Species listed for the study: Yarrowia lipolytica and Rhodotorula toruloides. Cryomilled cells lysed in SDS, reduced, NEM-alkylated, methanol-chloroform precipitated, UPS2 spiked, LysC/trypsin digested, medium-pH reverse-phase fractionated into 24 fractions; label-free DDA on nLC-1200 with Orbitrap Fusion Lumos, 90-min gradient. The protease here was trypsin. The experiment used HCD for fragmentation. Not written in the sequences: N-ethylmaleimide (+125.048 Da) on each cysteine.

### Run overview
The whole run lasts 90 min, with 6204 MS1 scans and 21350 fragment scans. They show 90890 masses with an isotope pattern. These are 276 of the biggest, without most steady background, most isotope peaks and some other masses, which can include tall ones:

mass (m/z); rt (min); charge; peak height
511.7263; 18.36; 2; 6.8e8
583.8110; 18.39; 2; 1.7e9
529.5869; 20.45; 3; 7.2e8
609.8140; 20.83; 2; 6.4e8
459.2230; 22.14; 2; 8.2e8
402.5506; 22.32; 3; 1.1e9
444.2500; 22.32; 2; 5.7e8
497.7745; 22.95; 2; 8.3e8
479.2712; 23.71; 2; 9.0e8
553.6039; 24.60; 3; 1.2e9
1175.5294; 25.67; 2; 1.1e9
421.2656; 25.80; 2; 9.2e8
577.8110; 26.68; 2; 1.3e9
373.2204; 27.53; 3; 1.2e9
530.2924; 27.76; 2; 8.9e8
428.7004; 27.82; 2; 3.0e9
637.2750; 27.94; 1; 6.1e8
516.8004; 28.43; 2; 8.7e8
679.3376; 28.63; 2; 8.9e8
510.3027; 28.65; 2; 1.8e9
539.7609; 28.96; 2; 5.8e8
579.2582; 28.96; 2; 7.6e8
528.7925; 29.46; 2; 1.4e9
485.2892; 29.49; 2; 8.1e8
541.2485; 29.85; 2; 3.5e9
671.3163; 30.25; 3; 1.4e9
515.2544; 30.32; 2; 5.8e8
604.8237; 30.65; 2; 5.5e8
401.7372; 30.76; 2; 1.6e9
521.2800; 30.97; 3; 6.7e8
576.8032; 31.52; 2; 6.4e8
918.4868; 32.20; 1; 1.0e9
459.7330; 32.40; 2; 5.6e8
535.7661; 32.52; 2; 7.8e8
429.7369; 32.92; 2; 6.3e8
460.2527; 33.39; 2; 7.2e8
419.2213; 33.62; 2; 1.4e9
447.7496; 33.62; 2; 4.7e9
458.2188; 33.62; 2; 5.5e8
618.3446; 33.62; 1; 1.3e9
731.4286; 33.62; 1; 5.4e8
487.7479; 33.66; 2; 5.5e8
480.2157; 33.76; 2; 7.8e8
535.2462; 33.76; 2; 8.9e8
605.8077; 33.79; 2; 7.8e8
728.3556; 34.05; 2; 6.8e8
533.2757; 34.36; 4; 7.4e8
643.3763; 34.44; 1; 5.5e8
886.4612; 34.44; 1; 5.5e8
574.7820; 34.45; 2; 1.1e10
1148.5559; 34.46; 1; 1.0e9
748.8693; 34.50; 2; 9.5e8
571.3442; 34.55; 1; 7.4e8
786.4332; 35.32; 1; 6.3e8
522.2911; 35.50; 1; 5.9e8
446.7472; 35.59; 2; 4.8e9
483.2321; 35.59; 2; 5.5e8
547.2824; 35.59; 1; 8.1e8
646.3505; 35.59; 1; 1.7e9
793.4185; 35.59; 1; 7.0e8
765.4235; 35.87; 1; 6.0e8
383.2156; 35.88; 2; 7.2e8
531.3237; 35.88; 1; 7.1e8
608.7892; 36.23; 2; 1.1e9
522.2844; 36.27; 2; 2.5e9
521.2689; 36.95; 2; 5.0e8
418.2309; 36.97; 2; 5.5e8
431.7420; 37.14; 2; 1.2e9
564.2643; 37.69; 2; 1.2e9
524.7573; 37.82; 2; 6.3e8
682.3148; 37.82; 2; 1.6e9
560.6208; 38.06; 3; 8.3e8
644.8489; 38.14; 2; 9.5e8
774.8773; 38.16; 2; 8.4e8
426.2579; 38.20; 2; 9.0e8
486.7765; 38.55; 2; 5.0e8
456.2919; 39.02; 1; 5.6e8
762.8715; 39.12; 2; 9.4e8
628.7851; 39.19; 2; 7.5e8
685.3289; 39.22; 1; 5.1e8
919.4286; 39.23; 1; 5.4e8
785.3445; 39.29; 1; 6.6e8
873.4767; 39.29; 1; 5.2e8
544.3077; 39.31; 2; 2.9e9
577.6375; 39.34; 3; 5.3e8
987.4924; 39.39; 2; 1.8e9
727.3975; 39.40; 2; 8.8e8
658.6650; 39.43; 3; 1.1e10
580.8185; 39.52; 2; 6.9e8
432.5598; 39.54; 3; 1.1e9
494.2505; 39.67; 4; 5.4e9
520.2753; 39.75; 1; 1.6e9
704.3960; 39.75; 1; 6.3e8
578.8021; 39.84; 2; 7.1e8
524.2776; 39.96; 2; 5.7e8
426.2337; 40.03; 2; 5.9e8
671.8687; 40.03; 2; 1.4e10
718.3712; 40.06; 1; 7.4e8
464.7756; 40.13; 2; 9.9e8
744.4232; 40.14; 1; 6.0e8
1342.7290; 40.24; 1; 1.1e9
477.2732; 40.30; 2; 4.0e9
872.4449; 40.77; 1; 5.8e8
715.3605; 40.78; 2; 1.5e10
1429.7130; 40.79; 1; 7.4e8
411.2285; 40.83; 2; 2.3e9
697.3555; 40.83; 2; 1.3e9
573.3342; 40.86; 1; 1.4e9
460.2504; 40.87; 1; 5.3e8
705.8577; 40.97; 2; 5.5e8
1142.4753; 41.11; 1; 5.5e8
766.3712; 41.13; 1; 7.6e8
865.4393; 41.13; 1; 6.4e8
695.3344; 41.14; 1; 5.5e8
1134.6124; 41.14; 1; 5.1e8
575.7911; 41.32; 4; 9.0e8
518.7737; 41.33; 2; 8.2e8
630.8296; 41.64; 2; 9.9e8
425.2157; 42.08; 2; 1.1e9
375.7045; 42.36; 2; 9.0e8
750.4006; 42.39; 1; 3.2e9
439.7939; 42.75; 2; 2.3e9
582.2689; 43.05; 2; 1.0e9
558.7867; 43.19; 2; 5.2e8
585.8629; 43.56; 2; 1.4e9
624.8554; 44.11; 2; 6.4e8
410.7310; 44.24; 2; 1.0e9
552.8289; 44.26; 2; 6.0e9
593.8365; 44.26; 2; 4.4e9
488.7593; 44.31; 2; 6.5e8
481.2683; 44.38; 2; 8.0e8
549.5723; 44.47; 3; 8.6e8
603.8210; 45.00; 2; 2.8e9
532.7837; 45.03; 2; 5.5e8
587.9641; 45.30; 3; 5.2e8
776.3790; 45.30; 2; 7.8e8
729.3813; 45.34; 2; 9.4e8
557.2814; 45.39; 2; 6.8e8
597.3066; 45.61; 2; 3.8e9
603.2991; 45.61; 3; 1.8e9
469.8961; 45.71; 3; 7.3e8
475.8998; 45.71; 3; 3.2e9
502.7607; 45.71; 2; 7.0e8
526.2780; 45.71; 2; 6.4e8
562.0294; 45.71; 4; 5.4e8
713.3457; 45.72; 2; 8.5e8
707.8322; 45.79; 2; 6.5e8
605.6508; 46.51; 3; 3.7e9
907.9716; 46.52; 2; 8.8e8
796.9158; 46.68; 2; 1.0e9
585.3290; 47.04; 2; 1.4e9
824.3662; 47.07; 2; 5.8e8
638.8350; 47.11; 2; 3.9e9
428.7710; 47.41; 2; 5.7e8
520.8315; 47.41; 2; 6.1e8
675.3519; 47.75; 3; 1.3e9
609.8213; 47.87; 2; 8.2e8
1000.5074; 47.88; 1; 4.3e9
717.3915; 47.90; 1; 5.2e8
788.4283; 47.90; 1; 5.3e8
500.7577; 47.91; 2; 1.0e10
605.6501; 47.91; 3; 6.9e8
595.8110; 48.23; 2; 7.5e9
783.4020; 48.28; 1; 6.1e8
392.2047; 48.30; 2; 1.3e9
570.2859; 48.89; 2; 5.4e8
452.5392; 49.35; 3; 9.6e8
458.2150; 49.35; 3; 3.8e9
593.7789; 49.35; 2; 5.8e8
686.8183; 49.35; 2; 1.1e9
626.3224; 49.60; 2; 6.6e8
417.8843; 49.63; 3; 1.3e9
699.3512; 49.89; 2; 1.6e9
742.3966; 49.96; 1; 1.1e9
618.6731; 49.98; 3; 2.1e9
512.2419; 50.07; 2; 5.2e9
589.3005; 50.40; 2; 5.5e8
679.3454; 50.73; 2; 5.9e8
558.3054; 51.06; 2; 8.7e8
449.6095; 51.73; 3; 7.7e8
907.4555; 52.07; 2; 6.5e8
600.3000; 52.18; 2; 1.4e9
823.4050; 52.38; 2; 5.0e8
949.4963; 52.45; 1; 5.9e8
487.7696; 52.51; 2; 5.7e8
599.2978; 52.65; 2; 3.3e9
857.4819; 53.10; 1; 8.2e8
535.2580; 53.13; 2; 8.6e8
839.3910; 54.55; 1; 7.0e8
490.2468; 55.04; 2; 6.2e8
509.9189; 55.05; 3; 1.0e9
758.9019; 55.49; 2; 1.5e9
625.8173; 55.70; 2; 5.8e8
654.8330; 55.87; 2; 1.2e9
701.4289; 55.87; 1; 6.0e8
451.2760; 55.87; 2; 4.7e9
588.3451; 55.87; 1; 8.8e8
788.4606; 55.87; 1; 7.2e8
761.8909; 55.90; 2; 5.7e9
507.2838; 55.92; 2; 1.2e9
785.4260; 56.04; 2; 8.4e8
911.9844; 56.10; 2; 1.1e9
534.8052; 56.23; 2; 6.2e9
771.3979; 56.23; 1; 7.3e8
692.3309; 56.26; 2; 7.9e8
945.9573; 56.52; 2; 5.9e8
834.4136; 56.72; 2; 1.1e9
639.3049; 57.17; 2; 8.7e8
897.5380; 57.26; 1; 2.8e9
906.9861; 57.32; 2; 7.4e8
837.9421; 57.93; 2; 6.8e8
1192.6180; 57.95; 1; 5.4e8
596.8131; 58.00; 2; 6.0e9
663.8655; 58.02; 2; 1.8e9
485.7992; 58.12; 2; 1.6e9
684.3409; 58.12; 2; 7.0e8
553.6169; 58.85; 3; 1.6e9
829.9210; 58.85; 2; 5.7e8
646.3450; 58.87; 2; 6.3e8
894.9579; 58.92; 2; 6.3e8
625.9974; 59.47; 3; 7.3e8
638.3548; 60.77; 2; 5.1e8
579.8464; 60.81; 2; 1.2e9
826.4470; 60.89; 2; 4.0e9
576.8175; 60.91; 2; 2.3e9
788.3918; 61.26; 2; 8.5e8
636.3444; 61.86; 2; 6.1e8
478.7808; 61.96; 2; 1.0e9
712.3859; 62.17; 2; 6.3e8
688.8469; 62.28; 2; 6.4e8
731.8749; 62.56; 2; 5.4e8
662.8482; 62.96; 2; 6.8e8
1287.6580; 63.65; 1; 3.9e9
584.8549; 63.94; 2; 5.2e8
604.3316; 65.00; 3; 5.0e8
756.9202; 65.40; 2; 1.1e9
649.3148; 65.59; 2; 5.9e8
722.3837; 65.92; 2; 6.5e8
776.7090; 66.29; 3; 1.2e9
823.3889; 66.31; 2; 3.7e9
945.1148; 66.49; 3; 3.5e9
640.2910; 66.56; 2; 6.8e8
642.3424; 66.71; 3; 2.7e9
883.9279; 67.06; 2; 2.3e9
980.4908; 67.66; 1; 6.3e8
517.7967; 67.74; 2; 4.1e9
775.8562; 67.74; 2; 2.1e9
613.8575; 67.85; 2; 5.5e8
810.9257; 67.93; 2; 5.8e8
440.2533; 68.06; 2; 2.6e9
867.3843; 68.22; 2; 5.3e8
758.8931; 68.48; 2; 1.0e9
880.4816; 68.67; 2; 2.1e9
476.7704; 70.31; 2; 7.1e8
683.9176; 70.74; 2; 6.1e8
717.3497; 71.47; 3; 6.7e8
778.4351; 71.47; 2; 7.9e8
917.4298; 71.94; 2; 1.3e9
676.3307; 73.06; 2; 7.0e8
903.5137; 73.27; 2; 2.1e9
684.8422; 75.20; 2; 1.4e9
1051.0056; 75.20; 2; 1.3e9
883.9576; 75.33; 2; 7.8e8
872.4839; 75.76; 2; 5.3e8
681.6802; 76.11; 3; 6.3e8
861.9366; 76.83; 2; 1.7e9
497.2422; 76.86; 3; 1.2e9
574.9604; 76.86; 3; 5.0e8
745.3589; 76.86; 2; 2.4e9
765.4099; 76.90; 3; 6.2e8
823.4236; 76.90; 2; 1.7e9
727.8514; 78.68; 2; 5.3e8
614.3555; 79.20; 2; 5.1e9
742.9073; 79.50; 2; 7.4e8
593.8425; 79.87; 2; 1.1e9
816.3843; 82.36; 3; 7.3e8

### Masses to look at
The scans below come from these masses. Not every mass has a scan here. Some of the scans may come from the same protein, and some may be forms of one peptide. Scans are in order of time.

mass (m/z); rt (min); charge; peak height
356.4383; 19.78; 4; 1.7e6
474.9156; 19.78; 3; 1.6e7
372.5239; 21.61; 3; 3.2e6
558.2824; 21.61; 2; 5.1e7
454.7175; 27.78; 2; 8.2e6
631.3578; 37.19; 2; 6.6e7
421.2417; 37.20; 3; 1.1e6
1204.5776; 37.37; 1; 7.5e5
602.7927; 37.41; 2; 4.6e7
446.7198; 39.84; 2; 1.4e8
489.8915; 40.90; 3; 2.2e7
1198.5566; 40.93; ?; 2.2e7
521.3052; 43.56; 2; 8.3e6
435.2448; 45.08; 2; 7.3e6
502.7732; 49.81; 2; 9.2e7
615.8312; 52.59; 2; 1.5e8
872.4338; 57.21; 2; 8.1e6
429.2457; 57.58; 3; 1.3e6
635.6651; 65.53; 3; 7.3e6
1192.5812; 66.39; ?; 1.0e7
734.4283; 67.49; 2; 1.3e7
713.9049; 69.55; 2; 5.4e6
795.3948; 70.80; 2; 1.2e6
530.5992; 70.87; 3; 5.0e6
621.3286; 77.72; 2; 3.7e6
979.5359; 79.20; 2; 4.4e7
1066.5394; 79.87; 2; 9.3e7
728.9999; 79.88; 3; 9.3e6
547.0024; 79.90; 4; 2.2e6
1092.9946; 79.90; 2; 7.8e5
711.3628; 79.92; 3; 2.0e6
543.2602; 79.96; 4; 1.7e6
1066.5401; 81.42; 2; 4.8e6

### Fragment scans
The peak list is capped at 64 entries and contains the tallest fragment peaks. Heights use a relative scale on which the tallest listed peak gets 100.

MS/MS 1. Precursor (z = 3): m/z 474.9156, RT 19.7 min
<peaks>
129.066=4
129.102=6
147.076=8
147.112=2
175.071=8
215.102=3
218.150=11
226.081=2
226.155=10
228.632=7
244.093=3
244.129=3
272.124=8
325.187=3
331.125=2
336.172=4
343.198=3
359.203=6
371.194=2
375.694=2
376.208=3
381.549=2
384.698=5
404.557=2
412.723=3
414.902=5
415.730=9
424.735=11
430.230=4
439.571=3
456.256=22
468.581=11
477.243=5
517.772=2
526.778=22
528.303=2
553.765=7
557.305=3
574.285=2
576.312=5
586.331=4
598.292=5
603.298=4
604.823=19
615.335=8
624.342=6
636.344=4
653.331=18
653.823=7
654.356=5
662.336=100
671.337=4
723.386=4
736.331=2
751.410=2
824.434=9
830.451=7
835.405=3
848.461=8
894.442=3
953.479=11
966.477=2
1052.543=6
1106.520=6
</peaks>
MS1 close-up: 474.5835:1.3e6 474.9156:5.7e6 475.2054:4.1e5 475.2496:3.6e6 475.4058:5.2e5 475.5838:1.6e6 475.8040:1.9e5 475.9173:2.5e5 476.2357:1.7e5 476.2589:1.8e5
Interpretation: VN[Deamidated]GVVETHRPDAK
Reliability: high
Other possibilities: none close
Protein: RHTO0S16e00584g1_1 (RHTO0S_16e00584g, A0A061BM21)
Marked peaks:
129.10 y1-18
147.11 y1
215.10 b2
218.15 y2
244.13 a3
272.12 b3
343.20 a4
371.19 b4
412.72 y7^2
430.23 y4
477.24 y8^2
517.77 y9-18^2
526.78 y9^2
576.31 y10^2
586.33 y5
603.30 b11^2
604.82 y11^2
653.33 y12-18^2
653.82 y12-17^2
662.34 y12^2
723.39 y6
824.43 y7
953.48 y8
1052.54 y9

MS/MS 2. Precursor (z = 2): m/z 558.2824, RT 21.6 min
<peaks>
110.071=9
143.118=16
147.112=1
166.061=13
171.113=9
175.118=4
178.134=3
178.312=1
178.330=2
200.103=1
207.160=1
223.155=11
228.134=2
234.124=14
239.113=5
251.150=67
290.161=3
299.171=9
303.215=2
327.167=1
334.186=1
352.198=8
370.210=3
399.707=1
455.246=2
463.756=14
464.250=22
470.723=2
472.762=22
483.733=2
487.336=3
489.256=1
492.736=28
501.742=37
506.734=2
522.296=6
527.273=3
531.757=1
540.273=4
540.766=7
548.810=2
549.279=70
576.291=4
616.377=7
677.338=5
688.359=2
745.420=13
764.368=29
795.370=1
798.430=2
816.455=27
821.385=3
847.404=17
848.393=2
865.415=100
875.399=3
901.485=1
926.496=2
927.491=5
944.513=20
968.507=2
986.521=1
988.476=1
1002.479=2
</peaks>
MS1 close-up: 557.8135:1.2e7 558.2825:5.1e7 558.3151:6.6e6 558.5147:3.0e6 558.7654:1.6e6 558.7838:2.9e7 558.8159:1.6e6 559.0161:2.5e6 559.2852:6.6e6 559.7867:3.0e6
Interpretation: LHTSTSWQR
Reliability: high
Other possibilities: none close
Protein: RHTO0S01e15456g1_1 (RHTO0S_01e15456g, A0A061AF04)
Marked peaks:
110.07 Imm-H
175.12 y1
223.16 a2
239.11 internal HT
251.15 b2
334.19 b3-18
352.20 b3
489.26 y3
492.74 y8-18^2
501.74 y8^2
540.27 b5
549.28 parent-18^2
576.29 y4
677.34 y5
764.37 y6
795.37 b7-18
847.40 y7-18
848.39 y7-17
865.42 y7
1002.48 y8

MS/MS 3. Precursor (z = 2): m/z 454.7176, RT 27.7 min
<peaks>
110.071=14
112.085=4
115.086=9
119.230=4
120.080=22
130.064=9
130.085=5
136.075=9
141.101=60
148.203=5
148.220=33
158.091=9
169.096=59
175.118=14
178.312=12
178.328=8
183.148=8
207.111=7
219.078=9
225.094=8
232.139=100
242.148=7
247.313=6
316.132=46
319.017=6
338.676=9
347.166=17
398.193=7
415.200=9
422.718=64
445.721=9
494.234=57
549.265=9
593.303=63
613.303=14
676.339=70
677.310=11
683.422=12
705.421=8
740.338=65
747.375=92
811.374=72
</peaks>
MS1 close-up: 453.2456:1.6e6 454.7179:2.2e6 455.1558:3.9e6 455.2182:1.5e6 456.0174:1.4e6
Interpretation: PAM[Oxidation]VFDGR
Reliability: high
Other possibilities: none close
Protein: UDP-glucose 6-dehydrogenase (FGENESH: predicted gene_18.7, A0A061BIQ6)
Marked peaks:
112.09 Imm-R-17
120.08 Imm-F
141.10 a2
158.09 y1-17
169.10 b2
175.12 y1
219.08 internal AM[Oxidation]
232.14 y2
316.13 b3
347.17 y3
415.20 b4
422.72 parent-64^2
494.23 y4
593.30 y5
676.34 y6-64
740.34 y6
747.38 y7-64
811.37 y7

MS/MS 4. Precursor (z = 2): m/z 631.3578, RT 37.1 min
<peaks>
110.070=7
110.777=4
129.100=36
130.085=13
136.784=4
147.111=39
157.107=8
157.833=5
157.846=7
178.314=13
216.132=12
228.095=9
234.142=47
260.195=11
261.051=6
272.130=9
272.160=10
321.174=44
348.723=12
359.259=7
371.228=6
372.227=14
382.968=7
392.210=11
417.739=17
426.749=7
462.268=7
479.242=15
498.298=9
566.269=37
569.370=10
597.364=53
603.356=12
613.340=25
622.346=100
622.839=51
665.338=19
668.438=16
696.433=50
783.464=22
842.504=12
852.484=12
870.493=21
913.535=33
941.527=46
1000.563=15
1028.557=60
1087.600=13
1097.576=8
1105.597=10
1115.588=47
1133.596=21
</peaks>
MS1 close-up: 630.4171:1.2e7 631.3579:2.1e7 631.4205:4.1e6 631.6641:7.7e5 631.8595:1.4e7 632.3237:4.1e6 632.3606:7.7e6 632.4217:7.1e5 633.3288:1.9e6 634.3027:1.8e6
Interpretation: RDLLVVSSASSK
Reliability: high
Other possibilities: none close
Protein: Signal recognition particle subunit SRP68 (Rt10032_c11g4476, A0A511KJC6)
Marked peaks:
129.10 y1-18
130.09 y1-17
147.11 y1
216.13 y2-18
234.14 y2
272.13 b2
321.17 y3
348.72 b6^2
392.21 y4
426.75 b8-18^2
462.27 b9-18^2
479.24 y5
498.30 b4
566.27 y6
569.37 a5
597.36 b5
622.35 parent-18^2
622.84 parent-17^2
665.34 y7
668.44 a6
696.43 b6
783.46 b7
842.50 a8
852.48 b8-18
870.49 b8
913.54 a9
941.53 b9
1000.56 a10
1028.56 b10
1087.60 a11
1097.58 b11-18
1105.60 y11
1115.59 b11

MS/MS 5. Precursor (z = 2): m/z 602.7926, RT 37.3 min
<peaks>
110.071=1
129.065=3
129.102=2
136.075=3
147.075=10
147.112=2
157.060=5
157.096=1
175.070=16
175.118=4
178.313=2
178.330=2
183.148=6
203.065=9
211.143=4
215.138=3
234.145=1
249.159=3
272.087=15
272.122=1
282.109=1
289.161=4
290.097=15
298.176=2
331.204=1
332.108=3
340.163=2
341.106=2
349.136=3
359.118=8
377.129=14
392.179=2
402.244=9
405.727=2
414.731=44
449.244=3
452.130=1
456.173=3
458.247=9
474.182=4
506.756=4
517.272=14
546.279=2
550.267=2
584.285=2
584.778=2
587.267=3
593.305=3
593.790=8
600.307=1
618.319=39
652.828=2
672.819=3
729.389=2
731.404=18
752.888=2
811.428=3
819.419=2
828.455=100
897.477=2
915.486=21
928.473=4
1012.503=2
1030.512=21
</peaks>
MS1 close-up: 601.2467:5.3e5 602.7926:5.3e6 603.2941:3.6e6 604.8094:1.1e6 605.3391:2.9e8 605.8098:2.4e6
Interpretation: SSDSPITDINR
Reliability: high
Other possibilities: none close
Protein: Metallo-dependent phosphatase-like protein (FGENESH: predicted gene_1.708, A0A0K3C8B7)
Marked peaks:
147.08 a2
157.06 b2-18
175.07 b2
175.12 y1
183.15 internal PI-28
203.07 internal SD
211.14 internal PI
215.14 internal IT
272.09 b3-18
289.16 y2
290.10 b3
298.18 internal SPI
349.14 a4
359.12 b4-18
377.13 b4
402.24 y3
405.73 y7-18^2
414.73 y7^2
449.24 y8-18^2
456.17 b5-18
458.25 y8^2
474.18 b5
506.76 y9-18^2
517.27 y4
550.27 y10-18^2
587.27 b6
593.79 parent-18^2
600.31 y5-18
618.32 y5
731.40 y6
811.43 y7-17
828.46 y7
897.48 y8-18
915.49 y8
1012.50 y9-18
1030.51 y9

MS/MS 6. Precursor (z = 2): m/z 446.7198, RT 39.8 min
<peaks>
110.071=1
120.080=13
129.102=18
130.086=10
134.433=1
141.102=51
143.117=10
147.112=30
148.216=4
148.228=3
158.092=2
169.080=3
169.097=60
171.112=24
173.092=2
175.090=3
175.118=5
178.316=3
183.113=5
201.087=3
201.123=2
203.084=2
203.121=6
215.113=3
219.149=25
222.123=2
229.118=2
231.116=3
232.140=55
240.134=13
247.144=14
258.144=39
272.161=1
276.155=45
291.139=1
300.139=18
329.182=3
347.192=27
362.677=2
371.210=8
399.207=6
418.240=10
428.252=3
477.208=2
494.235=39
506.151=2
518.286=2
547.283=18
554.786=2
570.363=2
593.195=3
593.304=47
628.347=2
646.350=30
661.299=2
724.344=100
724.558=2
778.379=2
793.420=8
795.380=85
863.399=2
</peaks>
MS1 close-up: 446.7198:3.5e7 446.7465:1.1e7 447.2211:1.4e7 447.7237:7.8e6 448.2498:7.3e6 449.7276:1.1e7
Compared with scan 3, this peptide measures about 16.00 Da lighter. Recurring here: that scan's b2, y1, y2, y4 and y5. Moved by the same mass: that scan's b3 to 300.14, b4 to 399.21, y6 to 724.34, y7 to 795.38.
Interpretation: PAMVFDGR
Reliability: high
Other possibilities: none close
Protein: UDP-glucose 6-dehydrogenase (FGENESH: predicted gene_18.7, A0A061BIQ6)
Marked peaks:
120.08 Imm-F
141.10 a2
158.09 y1-17
169.10 b2
175.09 internal AM-28
175.12 y1
203.08 internal AM
203.12 internal MV-28
215.11 y2-17
219.15 internal VF-28
231.12 internal MV
232.14 y2
247.14 internal VF
300.14 b3
362.68 y6^2
371.21 a4
399.21 b4
477.21 y4-17
494.24 y4
593.30 y5
661.30 b6
724.34 y6
795.38 y7

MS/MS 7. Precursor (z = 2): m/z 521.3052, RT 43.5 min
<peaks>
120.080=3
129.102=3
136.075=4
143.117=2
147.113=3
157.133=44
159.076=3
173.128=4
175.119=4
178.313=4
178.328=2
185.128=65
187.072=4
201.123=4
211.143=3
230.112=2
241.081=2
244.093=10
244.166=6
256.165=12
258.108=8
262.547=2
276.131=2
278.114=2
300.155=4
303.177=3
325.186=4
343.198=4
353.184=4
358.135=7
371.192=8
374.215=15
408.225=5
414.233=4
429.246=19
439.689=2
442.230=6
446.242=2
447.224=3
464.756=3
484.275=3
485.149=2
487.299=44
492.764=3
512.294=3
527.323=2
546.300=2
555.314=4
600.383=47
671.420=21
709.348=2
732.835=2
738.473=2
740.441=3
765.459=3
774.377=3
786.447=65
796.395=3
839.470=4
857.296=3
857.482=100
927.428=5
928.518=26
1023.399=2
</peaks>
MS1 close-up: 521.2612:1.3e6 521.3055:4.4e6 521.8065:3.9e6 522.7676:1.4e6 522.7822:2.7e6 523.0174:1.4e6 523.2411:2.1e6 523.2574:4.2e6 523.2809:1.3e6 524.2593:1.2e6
Interpretation: LAAN[Deamidated]AILAQR
Reliability: high
Other possibilities: none close
Protein: UDP-glucose 6-dehydrogenase (FGENESH: predicted gene_18.7, A0A061BIQ6)
Marked peaks:
157.13 a2
159.08 internal AN[Deamidated]-28
175.12 y1
185.13 b2
187.07 internal AN[Deamidated]
256.17 b3
258.11 internal AAN[Deamidated]
300.16 internal N[Deamidated]AI
303.18 y2
343.20 a4
353.18 b4-18
371.19 b4
374.22 y3
414.23 a5
429.25 y8^2
442.23 b5
487.30 y4
555.31 b6
600.38 y5
671.42 y6
786.45 y7
857.48 y8
928.52 y9

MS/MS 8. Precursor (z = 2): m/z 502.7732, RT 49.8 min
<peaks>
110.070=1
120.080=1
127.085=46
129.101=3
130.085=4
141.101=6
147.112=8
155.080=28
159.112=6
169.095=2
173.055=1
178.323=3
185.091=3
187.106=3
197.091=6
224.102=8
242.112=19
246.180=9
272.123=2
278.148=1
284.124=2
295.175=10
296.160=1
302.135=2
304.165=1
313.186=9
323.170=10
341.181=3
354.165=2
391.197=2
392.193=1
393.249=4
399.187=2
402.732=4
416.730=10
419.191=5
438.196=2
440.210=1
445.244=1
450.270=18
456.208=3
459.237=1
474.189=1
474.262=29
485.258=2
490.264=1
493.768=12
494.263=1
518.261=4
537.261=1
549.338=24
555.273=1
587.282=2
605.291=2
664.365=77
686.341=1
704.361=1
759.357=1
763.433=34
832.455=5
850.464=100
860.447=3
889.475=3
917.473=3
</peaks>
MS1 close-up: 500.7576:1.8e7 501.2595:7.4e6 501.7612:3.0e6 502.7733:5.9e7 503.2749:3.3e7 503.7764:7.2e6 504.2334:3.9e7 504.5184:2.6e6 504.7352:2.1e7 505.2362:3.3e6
Interpretation: GPSVDVGFVK
Reliability: high
Other possibilities: none close
Protein: tRNA nucleotidyltransferase (AAT19DRAFT_8546, A0A2T0AHJ2)
Marked peaks:
120.08 Imm-F
127.09 a2
129.10 y1-18
130.09 y1-17
147.11 y1
155.08 b2
159.11 internal SV-28
169.10 internal SV-18
185.09 internal PS
187.11 internal SV
224.10 b3-18
242.11 b3
246.18 y2
272.12 internal DVG
284.12 internal SVD-18
302.14 internal SVD
304.17 internal VGF
313.19 a4
323.17 b4-18
341.18 b4
393.25 y3
399.19 internal PSVD
416.73 y8-18^2
419.19 internal DVGF
438.20 b5-18
450.27 y4
456.21 b5
474.26 y9^2
493.77 parent-18^2
494.26 parent-17^2
537.26 b6-18
549.34 y5
555.27 b6
664.37 y6
763.43 y7
832.46 y8-18
850.46 y8

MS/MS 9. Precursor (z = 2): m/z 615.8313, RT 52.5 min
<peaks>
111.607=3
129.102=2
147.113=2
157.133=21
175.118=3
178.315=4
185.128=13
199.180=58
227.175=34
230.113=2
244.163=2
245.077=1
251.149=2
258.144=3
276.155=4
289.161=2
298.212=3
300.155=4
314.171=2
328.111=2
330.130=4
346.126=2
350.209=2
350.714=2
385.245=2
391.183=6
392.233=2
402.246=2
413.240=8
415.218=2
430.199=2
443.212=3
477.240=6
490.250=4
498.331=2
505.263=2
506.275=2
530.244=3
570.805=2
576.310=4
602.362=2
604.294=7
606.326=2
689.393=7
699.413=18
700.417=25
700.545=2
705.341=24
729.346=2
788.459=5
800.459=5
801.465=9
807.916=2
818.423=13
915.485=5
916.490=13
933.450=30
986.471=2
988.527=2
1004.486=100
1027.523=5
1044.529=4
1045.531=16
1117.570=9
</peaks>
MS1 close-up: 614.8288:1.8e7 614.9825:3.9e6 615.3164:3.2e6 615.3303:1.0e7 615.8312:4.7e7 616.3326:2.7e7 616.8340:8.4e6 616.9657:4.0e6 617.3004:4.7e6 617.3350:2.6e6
Interpretation: LLADITNVDEK
Reliability: high
Other possibilities: none close
Protein: BY PROTMAP: gi|472588379|gb|EMS25851.1| D-3-phosphoglycerate dehydrogenase [Rhodosporidium toruloides NP11] gi|647396169|emb|CDR38192.1| RHTO0S03e05512g1_1 [Rhodosporidium toruloides] (FGENESH: predicted gene_1.640, A0A0K3C567)
Marked peaks:
129.10 y1-18
147.11 y1
157.13 internal LA-28
185.13 internal LA
199.18 a2
227.18 b2
245.08 internal DE
258.14 y2-18
276.16 y2
298.21 b3
300.16 internal LAD
385.25 a4
391.18 y3
413.24 b4
490.25 y4
604.29 y5
705.34 y6
818.42 y7
933.45 y8
986.47 y9-18
1004.49 y9
1117.57 y10

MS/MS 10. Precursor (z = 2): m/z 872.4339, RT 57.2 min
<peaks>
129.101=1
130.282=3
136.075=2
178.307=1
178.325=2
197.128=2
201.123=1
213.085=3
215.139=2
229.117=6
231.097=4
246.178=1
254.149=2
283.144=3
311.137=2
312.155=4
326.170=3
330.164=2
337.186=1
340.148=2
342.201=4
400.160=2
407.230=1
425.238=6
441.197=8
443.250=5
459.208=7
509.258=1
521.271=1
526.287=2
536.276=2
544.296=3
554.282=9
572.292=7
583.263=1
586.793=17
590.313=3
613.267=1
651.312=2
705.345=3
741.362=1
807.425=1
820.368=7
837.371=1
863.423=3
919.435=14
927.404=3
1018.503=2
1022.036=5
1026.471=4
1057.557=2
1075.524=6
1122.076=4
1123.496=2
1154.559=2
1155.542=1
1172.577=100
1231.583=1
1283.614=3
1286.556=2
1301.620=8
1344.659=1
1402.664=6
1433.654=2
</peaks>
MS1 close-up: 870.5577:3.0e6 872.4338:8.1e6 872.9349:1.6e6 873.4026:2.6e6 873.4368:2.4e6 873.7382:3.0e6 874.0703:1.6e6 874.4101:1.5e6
Interpretation: LDLTEPGVVDDSEQVK
Reliability: high
Other possibilities: none close
Protein: UDP-glucose 6-dehydrogenase (FGENESH: predicted gene_18.7, A0A061BIQ6)
Marked peaks:
129.10 y1-18
197.13 internal LT-18
201.12 a2
213.09 internal TE-18
215.14 internal LT
229.12 b2
231.10 internal TE
246.18 y2
254.15 internal PGV
312.16 internal DLT-18
330.16 internal DLT
342.20 b3
425.24 b4-18
443.25 b4
459.21 internal DLTE
544.30 a5
554.28 b5-18
572.29 b5
586.79 y11^2
590.31 y5
651.31 y12^2
705.35 y6
807.43 b8-18
820.37 y7
863.42 parent-18^2
919.44 y8
1018.50 y9
1075.52 y10
1154.56 b11
1155.54 y11-17
1172.58 y11
1283.61 y12-18
1301.62 y12
1402.66 y13

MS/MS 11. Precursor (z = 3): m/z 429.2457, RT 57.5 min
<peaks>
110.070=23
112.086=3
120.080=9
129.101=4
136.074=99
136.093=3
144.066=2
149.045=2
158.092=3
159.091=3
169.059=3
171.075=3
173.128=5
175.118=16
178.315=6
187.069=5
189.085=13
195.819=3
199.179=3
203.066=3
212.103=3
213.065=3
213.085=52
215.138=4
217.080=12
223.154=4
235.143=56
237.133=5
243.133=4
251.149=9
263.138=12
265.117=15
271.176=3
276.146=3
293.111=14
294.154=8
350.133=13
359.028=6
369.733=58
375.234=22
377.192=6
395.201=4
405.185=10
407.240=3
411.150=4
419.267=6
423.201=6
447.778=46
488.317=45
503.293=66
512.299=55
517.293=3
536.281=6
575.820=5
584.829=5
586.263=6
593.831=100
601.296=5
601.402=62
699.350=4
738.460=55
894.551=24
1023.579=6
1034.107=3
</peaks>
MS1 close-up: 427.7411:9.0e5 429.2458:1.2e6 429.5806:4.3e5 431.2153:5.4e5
Interpretation: VYEGVHLLSIR
Reliability: high
Other possibilities: none close
Protein: RHTO0S16e00584g1_1 (RHTO0S_16e00584g, A0A061BM21)
Marked peaks:
110.07 Imm-H
112.09 Imm-R-17
136.07 Imm-Y
136.09 y2-17^2
158.09 y1-17
169.06 internal EG-18
175.12 y1
187.07 internal EG
223.15 internal HL-28
235.14 a2
237.13 internal VH
251.15 internal HL
263.14 b2
265.12 internal YE-28
271.18 y2-17
293.11 internal YE
294.15 internal GVH
350.13 internal YEG
369.73 y6^2
375.23 y3
407.24 internal GVHL
419.27 y7^2
447.78 y8^2
488.32 y4
503.29 y9-18^2
512.30 y9^2
584.83 y10-18^2
593.83 y10^2
601.40 y5
738.46 y6
894.55 y8

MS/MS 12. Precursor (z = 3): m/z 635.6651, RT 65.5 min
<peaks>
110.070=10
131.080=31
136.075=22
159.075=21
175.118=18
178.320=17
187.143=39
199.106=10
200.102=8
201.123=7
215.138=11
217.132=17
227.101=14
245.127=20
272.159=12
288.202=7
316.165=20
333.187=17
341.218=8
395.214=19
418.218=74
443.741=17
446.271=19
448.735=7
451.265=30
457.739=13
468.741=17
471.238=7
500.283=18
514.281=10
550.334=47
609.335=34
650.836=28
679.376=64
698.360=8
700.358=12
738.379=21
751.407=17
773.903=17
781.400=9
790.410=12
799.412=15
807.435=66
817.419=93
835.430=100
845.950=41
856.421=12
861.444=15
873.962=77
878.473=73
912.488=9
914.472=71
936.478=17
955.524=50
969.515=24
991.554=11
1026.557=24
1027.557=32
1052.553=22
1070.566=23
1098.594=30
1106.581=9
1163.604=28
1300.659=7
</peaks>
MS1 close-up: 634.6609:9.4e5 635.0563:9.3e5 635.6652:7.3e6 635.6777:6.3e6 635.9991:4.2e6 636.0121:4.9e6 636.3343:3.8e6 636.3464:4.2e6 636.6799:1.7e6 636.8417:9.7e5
Interpretation: SAISFVHGGITPEYLASR
Reliability: high
Other possibilities: none close
Protein: Metallo-dependent phosphatase-like protein (FGENESH: predicted gene_1.708, A0A0K3C8B7)
Marked peaks:
110.07 Imm-H
131.08 a2
136.08 Imm-Y
159.08 b2
175.12 y1
199.11 internal TP
201.12 internal IS
227.10 internal PE
245.13 y2-17
272.16 b3
316.17 y3-17
333.19 y3
418.22 y7^2
446.27 y4
468.74 y8^2
471.24 internal SFVH
609.34 y5
650.84 y12^2
738.38 y6
773.90 y14^2
781.40 b8-18
799.41 b8
817.42 y15^2
835.43 y7
856.42 b9
873.96 y16^2
936.48 y8
969.52 b10
1052.55 b11-18
1070.57 b11
1106.58 y10
1163.60 y11
1300.66 y12
Apparently also in the isolation window: TLGLHTQYLAQEVYLR, 3+, precursor 635.68. Ions: b2 215.14, y2 288.20, y3 451.27, y4 550.33, y5 679.38, b7 751.41, y6 807.44, y7 878.47, b8 914.47, y8 991.55, b9 1027.56, b10 1098.59

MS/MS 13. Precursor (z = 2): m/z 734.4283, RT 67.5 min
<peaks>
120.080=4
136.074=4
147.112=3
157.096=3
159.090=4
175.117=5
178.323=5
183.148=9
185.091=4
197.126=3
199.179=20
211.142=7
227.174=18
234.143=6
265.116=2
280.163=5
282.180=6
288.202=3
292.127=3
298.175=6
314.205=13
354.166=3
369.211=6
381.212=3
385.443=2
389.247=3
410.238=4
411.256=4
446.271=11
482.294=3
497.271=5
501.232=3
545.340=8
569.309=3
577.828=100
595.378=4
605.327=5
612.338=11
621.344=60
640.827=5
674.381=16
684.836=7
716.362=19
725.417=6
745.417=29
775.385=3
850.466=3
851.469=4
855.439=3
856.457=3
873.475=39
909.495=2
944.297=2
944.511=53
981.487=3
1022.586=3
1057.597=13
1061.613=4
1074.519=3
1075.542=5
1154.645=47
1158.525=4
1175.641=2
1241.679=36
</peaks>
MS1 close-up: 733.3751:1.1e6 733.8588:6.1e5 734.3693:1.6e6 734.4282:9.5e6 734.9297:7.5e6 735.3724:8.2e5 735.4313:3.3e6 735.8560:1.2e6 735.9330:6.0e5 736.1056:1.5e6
Interpretation: LLSPLAQAEVGTIR
Reliability: high
Other possibilities: none close
Protein: Putative mitochondrion protein (FGENESH: predicted gene_2.296, A0A0K3CDL0)
Marked peaks:
157.10 internal VG
175.12 y1
183.15 internal PL-28
185.09 internal SP
199.18 a2
211.14 internal PL
227.17 b2
280.16 internal LSP-18
282.18 internal PLA
288.20 y2
298.18 internal LSP
314.21 b3
369.21 internal SPLA
389.25 y3
410.24 internal PLAQ
411.26 b4
446.27 y4
545.34 y5
569.31 y11-17^2
577.83 y11^2
595.38 b6
612.34 y12-18^2
621.34 y12^2
674.38 y6
725.42 parent-18^2
745.42 y7
856.46 y8-17
873.48 y8
944.51 y9
1022.59 b10
1057.60 y10
1154.65 y11
1241.68 y12

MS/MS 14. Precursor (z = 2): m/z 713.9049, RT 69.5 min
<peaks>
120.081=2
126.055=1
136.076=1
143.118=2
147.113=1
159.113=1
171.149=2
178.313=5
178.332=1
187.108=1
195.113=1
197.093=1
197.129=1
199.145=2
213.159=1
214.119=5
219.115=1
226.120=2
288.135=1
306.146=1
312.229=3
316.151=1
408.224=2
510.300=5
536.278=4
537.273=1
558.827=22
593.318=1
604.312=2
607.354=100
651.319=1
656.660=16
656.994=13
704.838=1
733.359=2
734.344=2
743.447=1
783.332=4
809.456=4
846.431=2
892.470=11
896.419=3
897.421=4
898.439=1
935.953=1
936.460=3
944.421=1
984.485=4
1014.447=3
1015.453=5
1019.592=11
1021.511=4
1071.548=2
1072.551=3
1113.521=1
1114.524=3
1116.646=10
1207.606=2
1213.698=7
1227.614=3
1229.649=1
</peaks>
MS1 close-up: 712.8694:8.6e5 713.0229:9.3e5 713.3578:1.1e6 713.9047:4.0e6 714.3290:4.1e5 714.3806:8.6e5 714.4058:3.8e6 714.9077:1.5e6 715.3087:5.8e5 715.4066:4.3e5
Interpretation: VNPPPIGSIITYR
Reliability: medium
Other possibilities: none close
Protein: BY PROTMAP: gi|472583956|gb|EMS21572.1| DNA ligase [Rhodosporidium toruloides NP11] (FGENESH: predicted gene_3.203, A0A0K3CFC3), if the peptide is right
Marked peaks:
136.08 Imm-Y
195.11 internal PP
197.09 b2-17
214.12 b2
408.22 b4
510.30 y9^2
558.83 y10^2
607.35 y11^2
809.46 y7
1019.59 y9
1116.65 y10
1213.70 y11

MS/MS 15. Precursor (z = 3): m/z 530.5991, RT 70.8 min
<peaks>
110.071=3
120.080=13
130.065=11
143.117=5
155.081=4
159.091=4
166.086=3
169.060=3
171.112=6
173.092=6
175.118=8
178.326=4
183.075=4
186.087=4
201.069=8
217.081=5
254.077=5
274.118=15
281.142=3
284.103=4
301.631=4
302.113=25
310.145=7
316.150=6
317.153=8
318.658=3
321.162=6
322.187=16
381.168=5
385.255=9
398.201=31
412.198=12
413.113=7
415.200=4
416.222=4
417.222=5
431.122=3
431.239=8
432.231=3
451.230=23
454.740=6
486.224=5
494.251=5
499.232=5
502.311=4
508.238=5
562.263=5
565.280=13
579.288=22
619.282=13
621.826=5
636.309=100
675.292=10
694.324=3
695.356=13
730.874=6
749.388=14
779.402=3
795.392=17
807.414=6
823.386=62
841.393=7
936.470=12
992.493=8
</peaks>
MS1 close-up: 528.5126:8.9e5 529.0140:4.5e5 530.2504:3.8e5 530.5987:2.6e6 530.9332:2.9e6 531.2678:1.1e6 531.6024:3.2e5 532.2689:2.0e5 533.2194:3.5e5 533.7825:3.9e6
Interpretation: EAFLHGWIGQEFR
Reliability: high
Other possibilities: none close
Protein: Metallo-dependent phosphatase-like protein (FGENESH: predicted gene_1.708, A0A0K3C8B7)
Marked peaks:
110.07 Imm-H
120.08 Imm-F
143.12 internal IG-28
159.09 Imm-W
171.11 internal IG
173.09 a2
175.12 y1
183.08 b2-18
186.09 internal GQ
281.14 y4-18^2
310.15 y5-17^2
318.66 y5^2
322.19 y2
381.17 internal HGW
412.20 b7-18^2
451.23 y3
494.25 internal LHGW
562.26 y4-17
565.28 y9^2
579.29 y4
619.28 y5-17
621.83 y10^2
636.31 y5
695.36 y11^2
730.87 y12^2
749.39 y6
795.39 parent^2
823.39 b7-18
841.39 b7
936.47 b8-18
992.49 y8

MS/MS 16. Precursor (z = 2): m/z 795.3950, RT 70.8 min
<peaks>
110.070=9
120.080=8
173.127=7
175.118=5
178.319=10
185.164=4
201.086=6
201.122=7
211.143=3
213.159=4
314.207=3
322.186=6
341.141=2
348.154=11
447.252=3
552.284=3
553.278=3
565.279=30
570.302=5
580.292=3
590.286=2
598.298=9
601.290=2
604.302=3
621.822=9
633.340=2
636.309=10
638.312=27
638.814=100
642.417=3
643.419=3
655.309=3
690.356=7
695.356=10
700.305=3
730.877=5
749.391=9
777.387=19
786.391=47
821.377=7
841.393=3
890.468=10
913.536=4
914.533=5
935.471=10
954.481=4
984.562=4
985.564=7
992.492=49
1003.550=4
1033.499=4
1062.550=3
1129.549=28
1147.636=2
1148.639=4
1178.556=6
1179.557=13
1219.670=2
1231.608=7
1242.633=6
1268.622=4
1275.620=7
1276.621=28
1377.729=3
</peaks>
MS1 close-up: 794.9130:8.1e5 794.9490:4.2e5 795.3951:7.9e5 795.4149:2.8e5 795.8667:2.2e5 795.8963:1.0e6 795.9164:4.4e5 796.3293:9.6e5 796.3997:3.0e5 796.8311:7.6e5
Same neutral mass as scan 15, in a different charge state and at about the same time. Recurring here: scan 15's y2, y5, y6, y8, y9^2, y10^2, y11^2 and y12^2.
Interpretation: EAFLHGWIGQEFR
Reliability: high
Other possibilities: none close
Protein: Metallo-dependent phosphatase-like protein (FGENESH: predicted gene_1.708, A0A0K3C8B7)
Marked peaks:
110.07 Imm-H
120.08 Imm-F
175.12 y1
201.09 b2
322.19 y2
348.15 b3
565.28 y9^2
570.30 a5
598.30 b5
621.82 y10^2
636.31 y5
695.36 y11^2
730.88 y12^2
749.39 y6
786.39 parent-18^2
841.39 b7
935.47 y7
954.48 b8
992.49 y8
1129.55 y9
1242.63 y10

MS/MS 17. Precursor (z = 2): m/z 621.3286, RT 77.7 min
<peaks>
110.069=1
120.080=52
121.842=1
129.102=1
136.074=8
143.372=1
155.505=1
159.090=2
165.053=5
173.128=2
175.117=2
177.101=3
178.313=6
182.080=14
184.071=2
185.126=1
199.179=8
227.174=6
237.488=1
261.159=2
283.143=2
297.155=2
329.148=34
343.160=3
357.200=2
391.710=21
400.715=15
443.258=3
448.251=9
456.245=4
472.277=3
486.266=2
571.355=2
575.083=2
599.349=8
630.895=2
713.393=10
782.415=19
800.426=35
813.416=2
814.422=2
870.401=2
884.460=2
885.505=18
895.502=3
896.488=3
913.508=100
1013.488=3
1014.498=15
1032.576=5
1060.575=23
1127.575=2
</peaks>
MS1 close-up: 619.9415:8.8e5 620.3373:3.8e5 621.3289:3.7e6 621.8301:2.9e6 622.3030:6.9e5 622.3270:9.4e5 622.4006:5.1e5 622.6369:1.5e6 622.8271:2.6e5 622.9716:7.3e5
Interpretation: RDLTINSLFY
Reliability: high
Other possibilities: none close
Protein: tRNA nucleotidyltransferase (AAT19DRAFT_8546, A0A2T0AHJ2)
Marked peaks:
120.08 Imm-F
136.07 Imm-Y
182.08 y1
261.16 internal LF
329.15 y2
357.20 b6^2
391.71 b7-18^2
400.72 b7^2
448.25 b8-18^2
486.27 b4
571.36 a5
599.35 b5
713.39 b6
782.42 b7-18
800.43 b7
895.50 b8-18
896.49 b8-17
913.51 b8
1032.58 a9
1060.58 b9

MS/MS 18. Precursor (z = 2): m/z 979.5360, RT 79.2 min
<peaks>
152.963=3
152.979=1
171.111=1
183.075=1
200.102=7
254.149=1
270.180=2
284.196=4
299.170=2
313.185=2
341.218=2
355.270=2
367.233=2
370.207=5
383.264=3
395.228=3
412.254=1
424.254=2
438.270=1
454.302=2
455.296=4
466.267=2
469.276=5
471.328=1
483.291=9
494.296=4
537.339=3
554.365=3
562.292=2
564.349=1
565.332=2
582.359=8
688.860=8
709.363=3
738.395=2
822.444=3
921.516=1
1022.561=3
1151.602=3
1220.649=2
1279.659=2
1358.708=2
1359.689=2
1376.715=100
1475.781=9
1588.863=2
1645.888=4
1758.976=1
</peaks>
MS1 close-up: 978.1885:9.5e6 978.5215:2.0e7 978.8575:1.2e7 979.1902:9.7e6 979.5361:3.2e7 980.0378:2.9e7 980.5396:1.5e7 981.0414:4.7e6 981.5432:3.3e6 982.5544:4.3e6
Interpretation: AQIGLVPQETVLFNSSVR
Reliability: high
Other possibilities: none close
Protein: RHTO0S09e07338g1_1 (RHTO0S_09e07338g, A0A061B596)
Marked peaks:
171.11 internal IG
183.08 b2-17
200.10 b2
270.18 internal GLV
284.20 internal IGL
299.17 internal QIG
313.19 b3
367.23 internal GLVP
370.21 b4
383.26 internal IGLV
412.25 internal QIGL
438.27 internal LVPQ
455.30 a5
466.27 b5-17
483.29 b5
554.37 a6
562.29 y5
564.35 b6-18
565.33 b6-17
582.36 b6
688.86 y12^2
709.36 y6
738.40 y13^2
822.44 y7
921.52 y8
1022.56 y9
1151.60 y10
1279.66 y11
1358.71 y12-18
1359.69 y12-17
1376.72 y12
1475.78 y13
1588.86 y14
1645.89 y15
1758.98 y16

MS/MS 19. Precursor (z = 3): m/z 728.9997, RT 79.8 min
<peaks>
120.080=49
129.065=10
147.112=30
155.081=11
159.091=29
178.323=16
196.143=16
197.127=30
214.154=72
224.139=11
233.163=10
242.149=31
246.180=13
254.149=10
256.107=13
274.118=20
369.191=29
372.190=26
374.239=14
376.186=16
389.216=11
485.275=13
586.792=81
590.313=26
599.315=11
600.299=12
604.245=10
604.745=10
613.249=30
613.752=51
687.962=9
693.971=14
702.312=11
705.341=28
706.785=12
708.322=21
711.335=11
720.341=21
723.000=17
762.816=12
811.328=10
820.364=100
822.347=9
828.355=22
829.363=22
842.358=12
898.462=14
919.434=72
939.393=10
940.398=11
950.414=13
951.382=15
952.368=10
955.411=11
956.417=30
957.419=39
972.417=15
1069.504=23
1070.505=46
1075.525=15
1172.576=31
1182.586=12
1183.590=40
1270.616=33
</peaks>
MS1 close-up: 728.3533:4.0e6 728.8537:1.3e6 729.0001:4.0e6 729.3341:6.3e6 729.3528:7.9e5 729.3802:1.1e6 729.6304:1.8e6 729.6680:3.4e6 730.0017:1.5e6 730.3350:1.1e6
Compared with scan 10, this peptide measures about 441.12 Da heavier. Shared peaks include scan 10's y2, y5, y6, y7, y8, y10, y11 and y11^2.
Interpretation: QIFLDLTEPGVVDDSEQVK with an iron(III) ion in place of three protons (+52.911 Da); the site is not settled
Reliability: fairly high
Other possibilities: none close
Protein: UDP-glucose 6-dehydrogenase (FGENESH: predicted gene_18.7, A0A061BIQ6)
Marked peaks:
120.08 Imm-F
147.11 y1
155.08 internal PG
214.15 a2
224.14 b2-18
242.15 b2
246.18 y2
254.15 internal PGV
372.19 b3-17
374.24 y3
389.22 b3
485.28 b4-17
586.79 y11^2
590.31 y5
705.34 y6
723.00 parent-18^3
820.36 y7
919.43 y8
972.42 y17^2
1075.53 y10
1172.58 y11

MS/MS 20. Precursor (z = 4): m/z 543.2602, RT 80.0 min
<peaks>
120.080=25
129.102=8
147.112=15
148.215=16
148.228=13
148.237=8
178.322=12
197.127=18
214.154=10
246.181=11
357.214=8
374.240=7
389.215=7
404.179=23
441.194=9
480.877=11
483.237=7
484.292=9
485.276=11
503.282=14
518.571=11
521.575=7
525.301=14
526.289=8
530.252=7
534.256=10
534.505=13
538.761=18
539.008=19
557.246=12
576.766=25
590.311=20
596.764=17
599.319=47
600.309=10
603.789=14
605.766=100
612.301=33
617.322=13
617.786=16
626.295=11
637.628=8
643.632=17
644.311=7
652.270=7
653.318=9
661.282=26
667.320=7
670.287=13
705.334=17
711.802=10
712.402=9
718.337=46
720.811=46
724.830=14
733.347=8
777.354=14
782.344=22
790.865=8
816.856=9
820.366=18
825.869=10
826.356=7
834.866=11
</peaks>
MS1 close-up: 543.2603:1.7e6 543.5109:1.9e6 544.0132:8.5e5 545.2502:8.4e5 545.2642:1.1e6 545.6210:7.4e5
Interpretation: no confident match

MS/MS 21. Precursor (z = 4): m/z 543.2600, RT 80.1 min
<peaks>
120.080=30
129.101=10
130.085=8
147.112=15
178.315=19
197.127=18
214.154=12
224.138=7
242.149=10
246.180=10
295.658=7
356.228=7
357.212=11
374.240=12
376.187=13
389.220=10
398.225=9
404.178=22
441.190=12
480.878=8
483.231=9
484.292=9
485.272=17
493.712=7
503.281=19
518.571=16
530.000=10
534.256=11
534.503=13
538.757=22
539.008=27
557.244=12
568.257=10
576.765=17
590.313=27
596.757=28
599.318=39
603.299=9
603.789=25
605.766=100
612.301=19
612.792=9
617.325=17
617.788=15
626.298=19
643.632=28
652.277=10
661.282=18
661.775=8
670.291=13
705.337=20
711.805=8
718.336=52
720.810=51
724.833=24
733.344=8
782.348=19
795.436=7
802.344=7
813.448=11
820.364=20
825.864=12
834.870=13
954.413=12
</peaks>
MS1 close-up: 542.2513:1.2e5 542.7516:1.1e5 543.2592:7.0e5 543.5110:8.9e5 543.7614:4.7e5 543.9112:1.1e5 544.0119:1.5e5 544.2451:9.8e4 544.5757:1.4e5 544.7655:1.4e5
Interpretation: no peptide assigned

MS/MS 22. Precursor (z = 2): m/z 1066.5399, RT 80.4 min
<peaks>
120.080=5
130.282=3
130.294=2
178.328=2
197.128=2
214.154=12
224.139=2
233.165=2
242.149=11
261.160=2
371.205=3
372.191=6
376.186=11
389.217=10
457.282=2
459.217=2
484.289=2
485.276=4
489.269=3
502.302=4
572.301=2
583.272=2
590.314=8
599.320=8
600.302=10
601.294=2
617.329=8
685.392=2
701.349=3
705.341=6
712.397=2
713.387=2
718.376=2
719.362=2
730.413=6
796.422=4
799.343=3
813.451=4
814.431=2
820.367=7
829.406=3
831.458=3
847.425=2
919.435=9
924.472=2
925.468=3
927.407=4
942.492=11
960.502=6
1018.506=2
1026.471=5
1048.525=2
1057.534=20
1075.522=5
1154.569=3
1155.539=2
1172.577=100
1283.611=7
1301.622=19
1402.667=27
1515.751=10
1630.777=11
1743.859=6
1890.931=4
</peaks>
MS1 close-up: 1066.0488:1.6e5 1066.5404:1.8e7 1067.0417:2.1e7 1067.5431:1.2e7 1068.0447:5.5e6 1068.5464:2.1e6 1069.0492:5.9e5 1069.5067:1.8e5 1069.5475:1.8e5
Compared with scan 19, the neutral mass is about 52.91 Da lighter. Shared peaks include scan 19's b2, b3, y5, y6, y7, y8, y10 and y11.
Interpretation: QIFLDLTEPGVVDDSEQVK
Reliability: high
Other possibilities: none close
Protein: UDP-glucose 6-dehydrogenase (FGENESH: predicted gene_18.7, A0A061BIQ6)
Marked peaks:
120.08 Imm-F
214.15 a2
224.14 b2-18
233.17 internal IF-28
242.15 b2
261.16 internal IF
371.21 b3-18
372.19 b3-17
376.19 internal FLD
389.22 b3
484.29 b4-18
485.28 b4-17
489.27 internal IFLD
502.30 b4
572.30 y5-18
583.27 internal PGVVDD
590.31 y5
599.32 b5-18
600.30 b5-17
617.33 b5
705.34 y6
712.40 b6-18
713.39 b6-17
730.41 b6
813.45 b7-18
814.43 b7-17
820.37 y7
831.46 b7
919.44 y8
942.49 b8-18
960.50 b8
1018.51 y9
1057.53 parent-18^2
1075.52 y10
1154.57 y11-18
1172.58 y11
1283.61 y12-18
1301.62 y12
1402.67 y13
1515.75 y14
1630.78 y15
1743.86 y16
1890.93 y17

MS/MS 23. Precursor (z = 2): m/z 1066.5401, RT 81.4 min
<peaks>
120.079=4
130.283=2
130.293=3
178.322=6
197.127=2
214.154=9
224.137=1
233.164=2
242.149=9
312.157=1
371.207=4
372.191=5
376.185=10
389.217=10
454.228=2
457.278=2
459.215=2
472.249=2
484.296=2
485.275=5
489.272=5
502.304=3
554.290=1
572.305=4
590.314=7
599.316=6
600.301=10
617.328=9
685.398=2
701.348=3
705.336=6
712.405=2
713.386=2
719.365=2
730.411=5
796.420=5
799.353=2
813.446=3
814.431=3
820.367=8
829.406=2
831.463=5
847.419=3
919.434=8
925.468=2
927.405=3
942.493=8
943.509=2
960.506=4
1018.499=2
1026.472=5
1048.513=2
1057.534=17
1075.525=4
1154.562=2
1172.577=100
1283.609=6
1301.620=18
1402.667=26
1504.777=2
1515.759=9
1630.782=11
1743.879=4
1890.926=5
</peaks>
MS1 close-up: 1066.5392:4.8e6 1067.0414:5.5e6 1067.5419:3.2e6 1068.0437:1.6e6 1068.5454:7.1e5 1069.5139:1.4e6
Same precursor as scan 22. Recurring here: that scan's y10, y11, y12, y13, y14, y15, y16 and y17.
Interpretation: QIFLDLTEPGVVDDSEQVK
Reliability: high
Other possibilities: none close
Protein: UDP-glucose 6-dehydrogenase (FGENESH: predicted gene_18.7, A0A061BIQ6)
Marked peaks:
120.08 Imm-F
214.15 a2
224.14 b2-18
242.15 b2
371.21 b3-18
372.19 b3-17
376.19 internal FLD
389.22 b3
484.30 b4-18
485.28 b4-17
489.27 internal IFLD
502.30 b4
572.31 y5-18
590.31 y5
599.32 b5-18
600.30 b5-17
617.33 b5
705.34 y6
712.41 b6-18
713.39 b6-17
730.41 b6
813.45 b7-18
814.43 b7-17
820.37 y7
831.46 b7
919.43 y8
942.49 b8-18
960.51 b8
1018.50 y9
1057.53 parent-18^2
1075.53 y10
1154.56 y11-18
1172.58 y11
1283.61 y12-18
1301.62 y12
1402.67 y13
1515.76 y14
1630.78 y15
1743.88 y16
1890.93 y17

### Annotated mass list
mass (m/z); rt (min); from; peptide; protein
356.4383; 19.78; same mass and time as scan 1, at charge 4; VN[Deamidated]GVVETHRPDAK; RHTO0S16e00584g1_1 (A0A061BM21)
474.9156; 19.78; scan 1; VN[Deamidated]GVVETHRPDAK; RHTO0S16e00584g1_1 (A0A061BM21)
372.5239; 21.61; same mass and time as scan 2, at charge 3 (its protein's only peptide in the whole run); LHTSTSWQR; RHTO0S01e15456g1_1 (A0A061AF04) (rests on one peptide)
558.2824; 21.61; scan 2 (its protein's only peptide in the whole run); LHTSTSWQR; RHTO0S01e15456g1_1 (A0A061AF04) (rests on one peptide)
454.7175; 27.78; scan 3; PAM[Oxidation]VFDGR; UDP-glucose 6-dehydrogenase (A0A061BIQ6)
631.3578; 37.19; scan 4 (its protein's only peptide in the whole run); RDLLVVSSASSK; Signal recognition particle subunit SRP68 (A0A511KJC6) (rests on one peptide)
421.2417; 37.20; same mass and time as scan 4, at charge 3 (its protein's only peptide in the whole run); RDLLVVSSASSK; Signal recognition particle subunit SRP68 (A0A511KJC6) (rests on one peptide)
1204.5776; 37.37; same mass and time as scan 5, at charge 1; SSDSPITDINR; Metallo-dependent phosphatase-like protein (A0A0K3C8B7)
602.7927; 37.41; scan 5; SSDSPITDINR; Metallo-dependent phosphatase-like protein (A0A0K3C8B7)
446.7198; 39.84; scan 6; PAMVFDGR; UDP-glucose 6-dehydrogenase (A0A061BIQ6)
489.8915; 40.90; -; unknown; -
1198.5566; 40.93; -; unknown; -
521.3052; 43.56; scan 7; LAAN[Deamidated]AILAQR; UDP-glucose 6-dehydrogenase (A0A061BIQ6)
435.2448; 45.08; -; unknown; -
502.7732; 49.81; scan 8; GPSVDVGFVK; tRNA nucleotidyltransferase (A0A2T0AHJ2)
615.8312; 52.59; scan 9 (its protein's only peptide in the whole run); LLADITNVDEK; BY PROTMAP: gi|472588379|gb|EMS25851.1| D-3-phosphoglycerate dehydrogenase [Rhodosporidium toruloides NP11] gi|647396169|emb|CDR38192.1| RHTO0S03e05512g1_1 [Rhodosporidium toruloides] (A0A0K3C567) (rests on one peptide)
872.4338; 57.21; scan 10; LDLTEPGVVDDSEQVK; UDP-glucose 6-dehydrogenase (A0A061BIQ6)
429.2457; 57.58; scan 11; VYEGVHLLSIR; RHTO0S16e00584g1_1 (A0A061BM21)
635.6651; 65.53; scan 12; SAISFVHGGITPEYLASR; Metallo-dependent phosphatase-like protein (A0A0K3C8B7)
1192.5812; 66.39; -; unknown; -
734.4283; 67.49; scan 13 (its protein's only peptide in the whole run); LLSPLAQAEVGTIR; Putative mitochondrion protein (A0A0K3CDL0) (rests on one peptide)
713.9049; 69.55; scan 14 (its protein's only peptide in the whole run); VNPPPIGSIITYR (uncertain); BY PROTMAP: gi|472583956|gb|EMS21572.1| DNA ligase [Rhodosporidium toruloides NP11] (A0A0K3CFC3), if the peptide is right (rests on one peptide)
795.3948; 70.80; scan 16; EAFLHGWIGQEFR; Metallo-dependent phosphatase-like protein (A0A0K3C8B7)
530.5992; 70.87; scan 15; EAFLHGWIGQEFR; Metallo-dependent phosphatase-like protein (A0A0K3C8B7)
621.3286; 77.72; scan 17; RDLTINSLFY; tRNA nucleotidyltransferase (A0A2T0AHJ2)
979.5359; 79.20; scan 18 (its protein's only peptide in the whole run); AQIGLVPQETVLFNSSVR; RHTO0S09e07338g1_1 (A0A061B596) (rests on one peptide)
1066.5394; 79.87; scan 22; QIFLDLTEPGVVDDSEQVK; UDP-glucose 6-dehydrogenase (A0A061BIQ6)
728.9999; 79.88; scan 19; QIFLDLTEPGVVDDSEQVK and an iron(III) ion in place of three protons (+52.911 Da), position not fixed by the fragments; UDP-glucose 6-dehydrogenase (A0A061BIQ6)
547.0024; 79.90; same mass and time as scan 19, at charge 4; QIFLDLTEPGVVDDSEQVK with an iron(III) ion in place of three protons (+52.911 Da) (unlocalised); UDP-glucose 6-dehydrogenase (A0A061BIQ6)
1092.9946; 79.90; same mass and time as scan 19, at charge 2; QIFLDLTEPGVVDDSEQVK plus an iron(III) ion in place of three protons (+52.911 Da), site not determined; UDP-glucose 6-dehydrogenase (A0A061BIQ6)
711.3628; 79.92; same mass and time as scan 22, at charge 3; QIFLDLTEPGVVDDSEQVK; UDP-glucose 6-dehydrogenase (A0A061BIQ6)
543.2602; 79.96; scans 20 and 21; unknown; -
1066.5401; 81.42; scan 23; QIFLDLTEPGVVDDSEQVK; UDP-glucose 6-dehydrogenase (A0A061BIQ6)

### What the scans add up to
- Scans 1 and 11: 2 peptides of RHTO0S16e00584g1_1 (RHTO0S_16e00584g, A0A061BM21). These scans cover residues 187-197 and 356-368 of its 394 residues.
- Scans 3, 6, 7, 10, 19, 22 and 23: 4 peptides of UDP-glucose 6-dehydrogenase (FGENESH: predicted gene_18.7, A0A061BIQ6). These scans cover residues 227-236, 381-399 and 442-449 of its 473 residues.
- Scans 5, 12, 15 and 16: 3 peptides of Metallo-dependent phosphatase-like protein (FGENESH: predicted gene_1.708, A0A0K3C8B7). These scans cover residues 181-193 and 250-278 of its 454 residues.
- Scans 8 and 17: 2 peptides of tRNA nucleotidyltransferase (AAT19DRAFT_8546, A0A2T0AHJ2). These scans cover residues 201-210 and 472-481 of its 659 residues.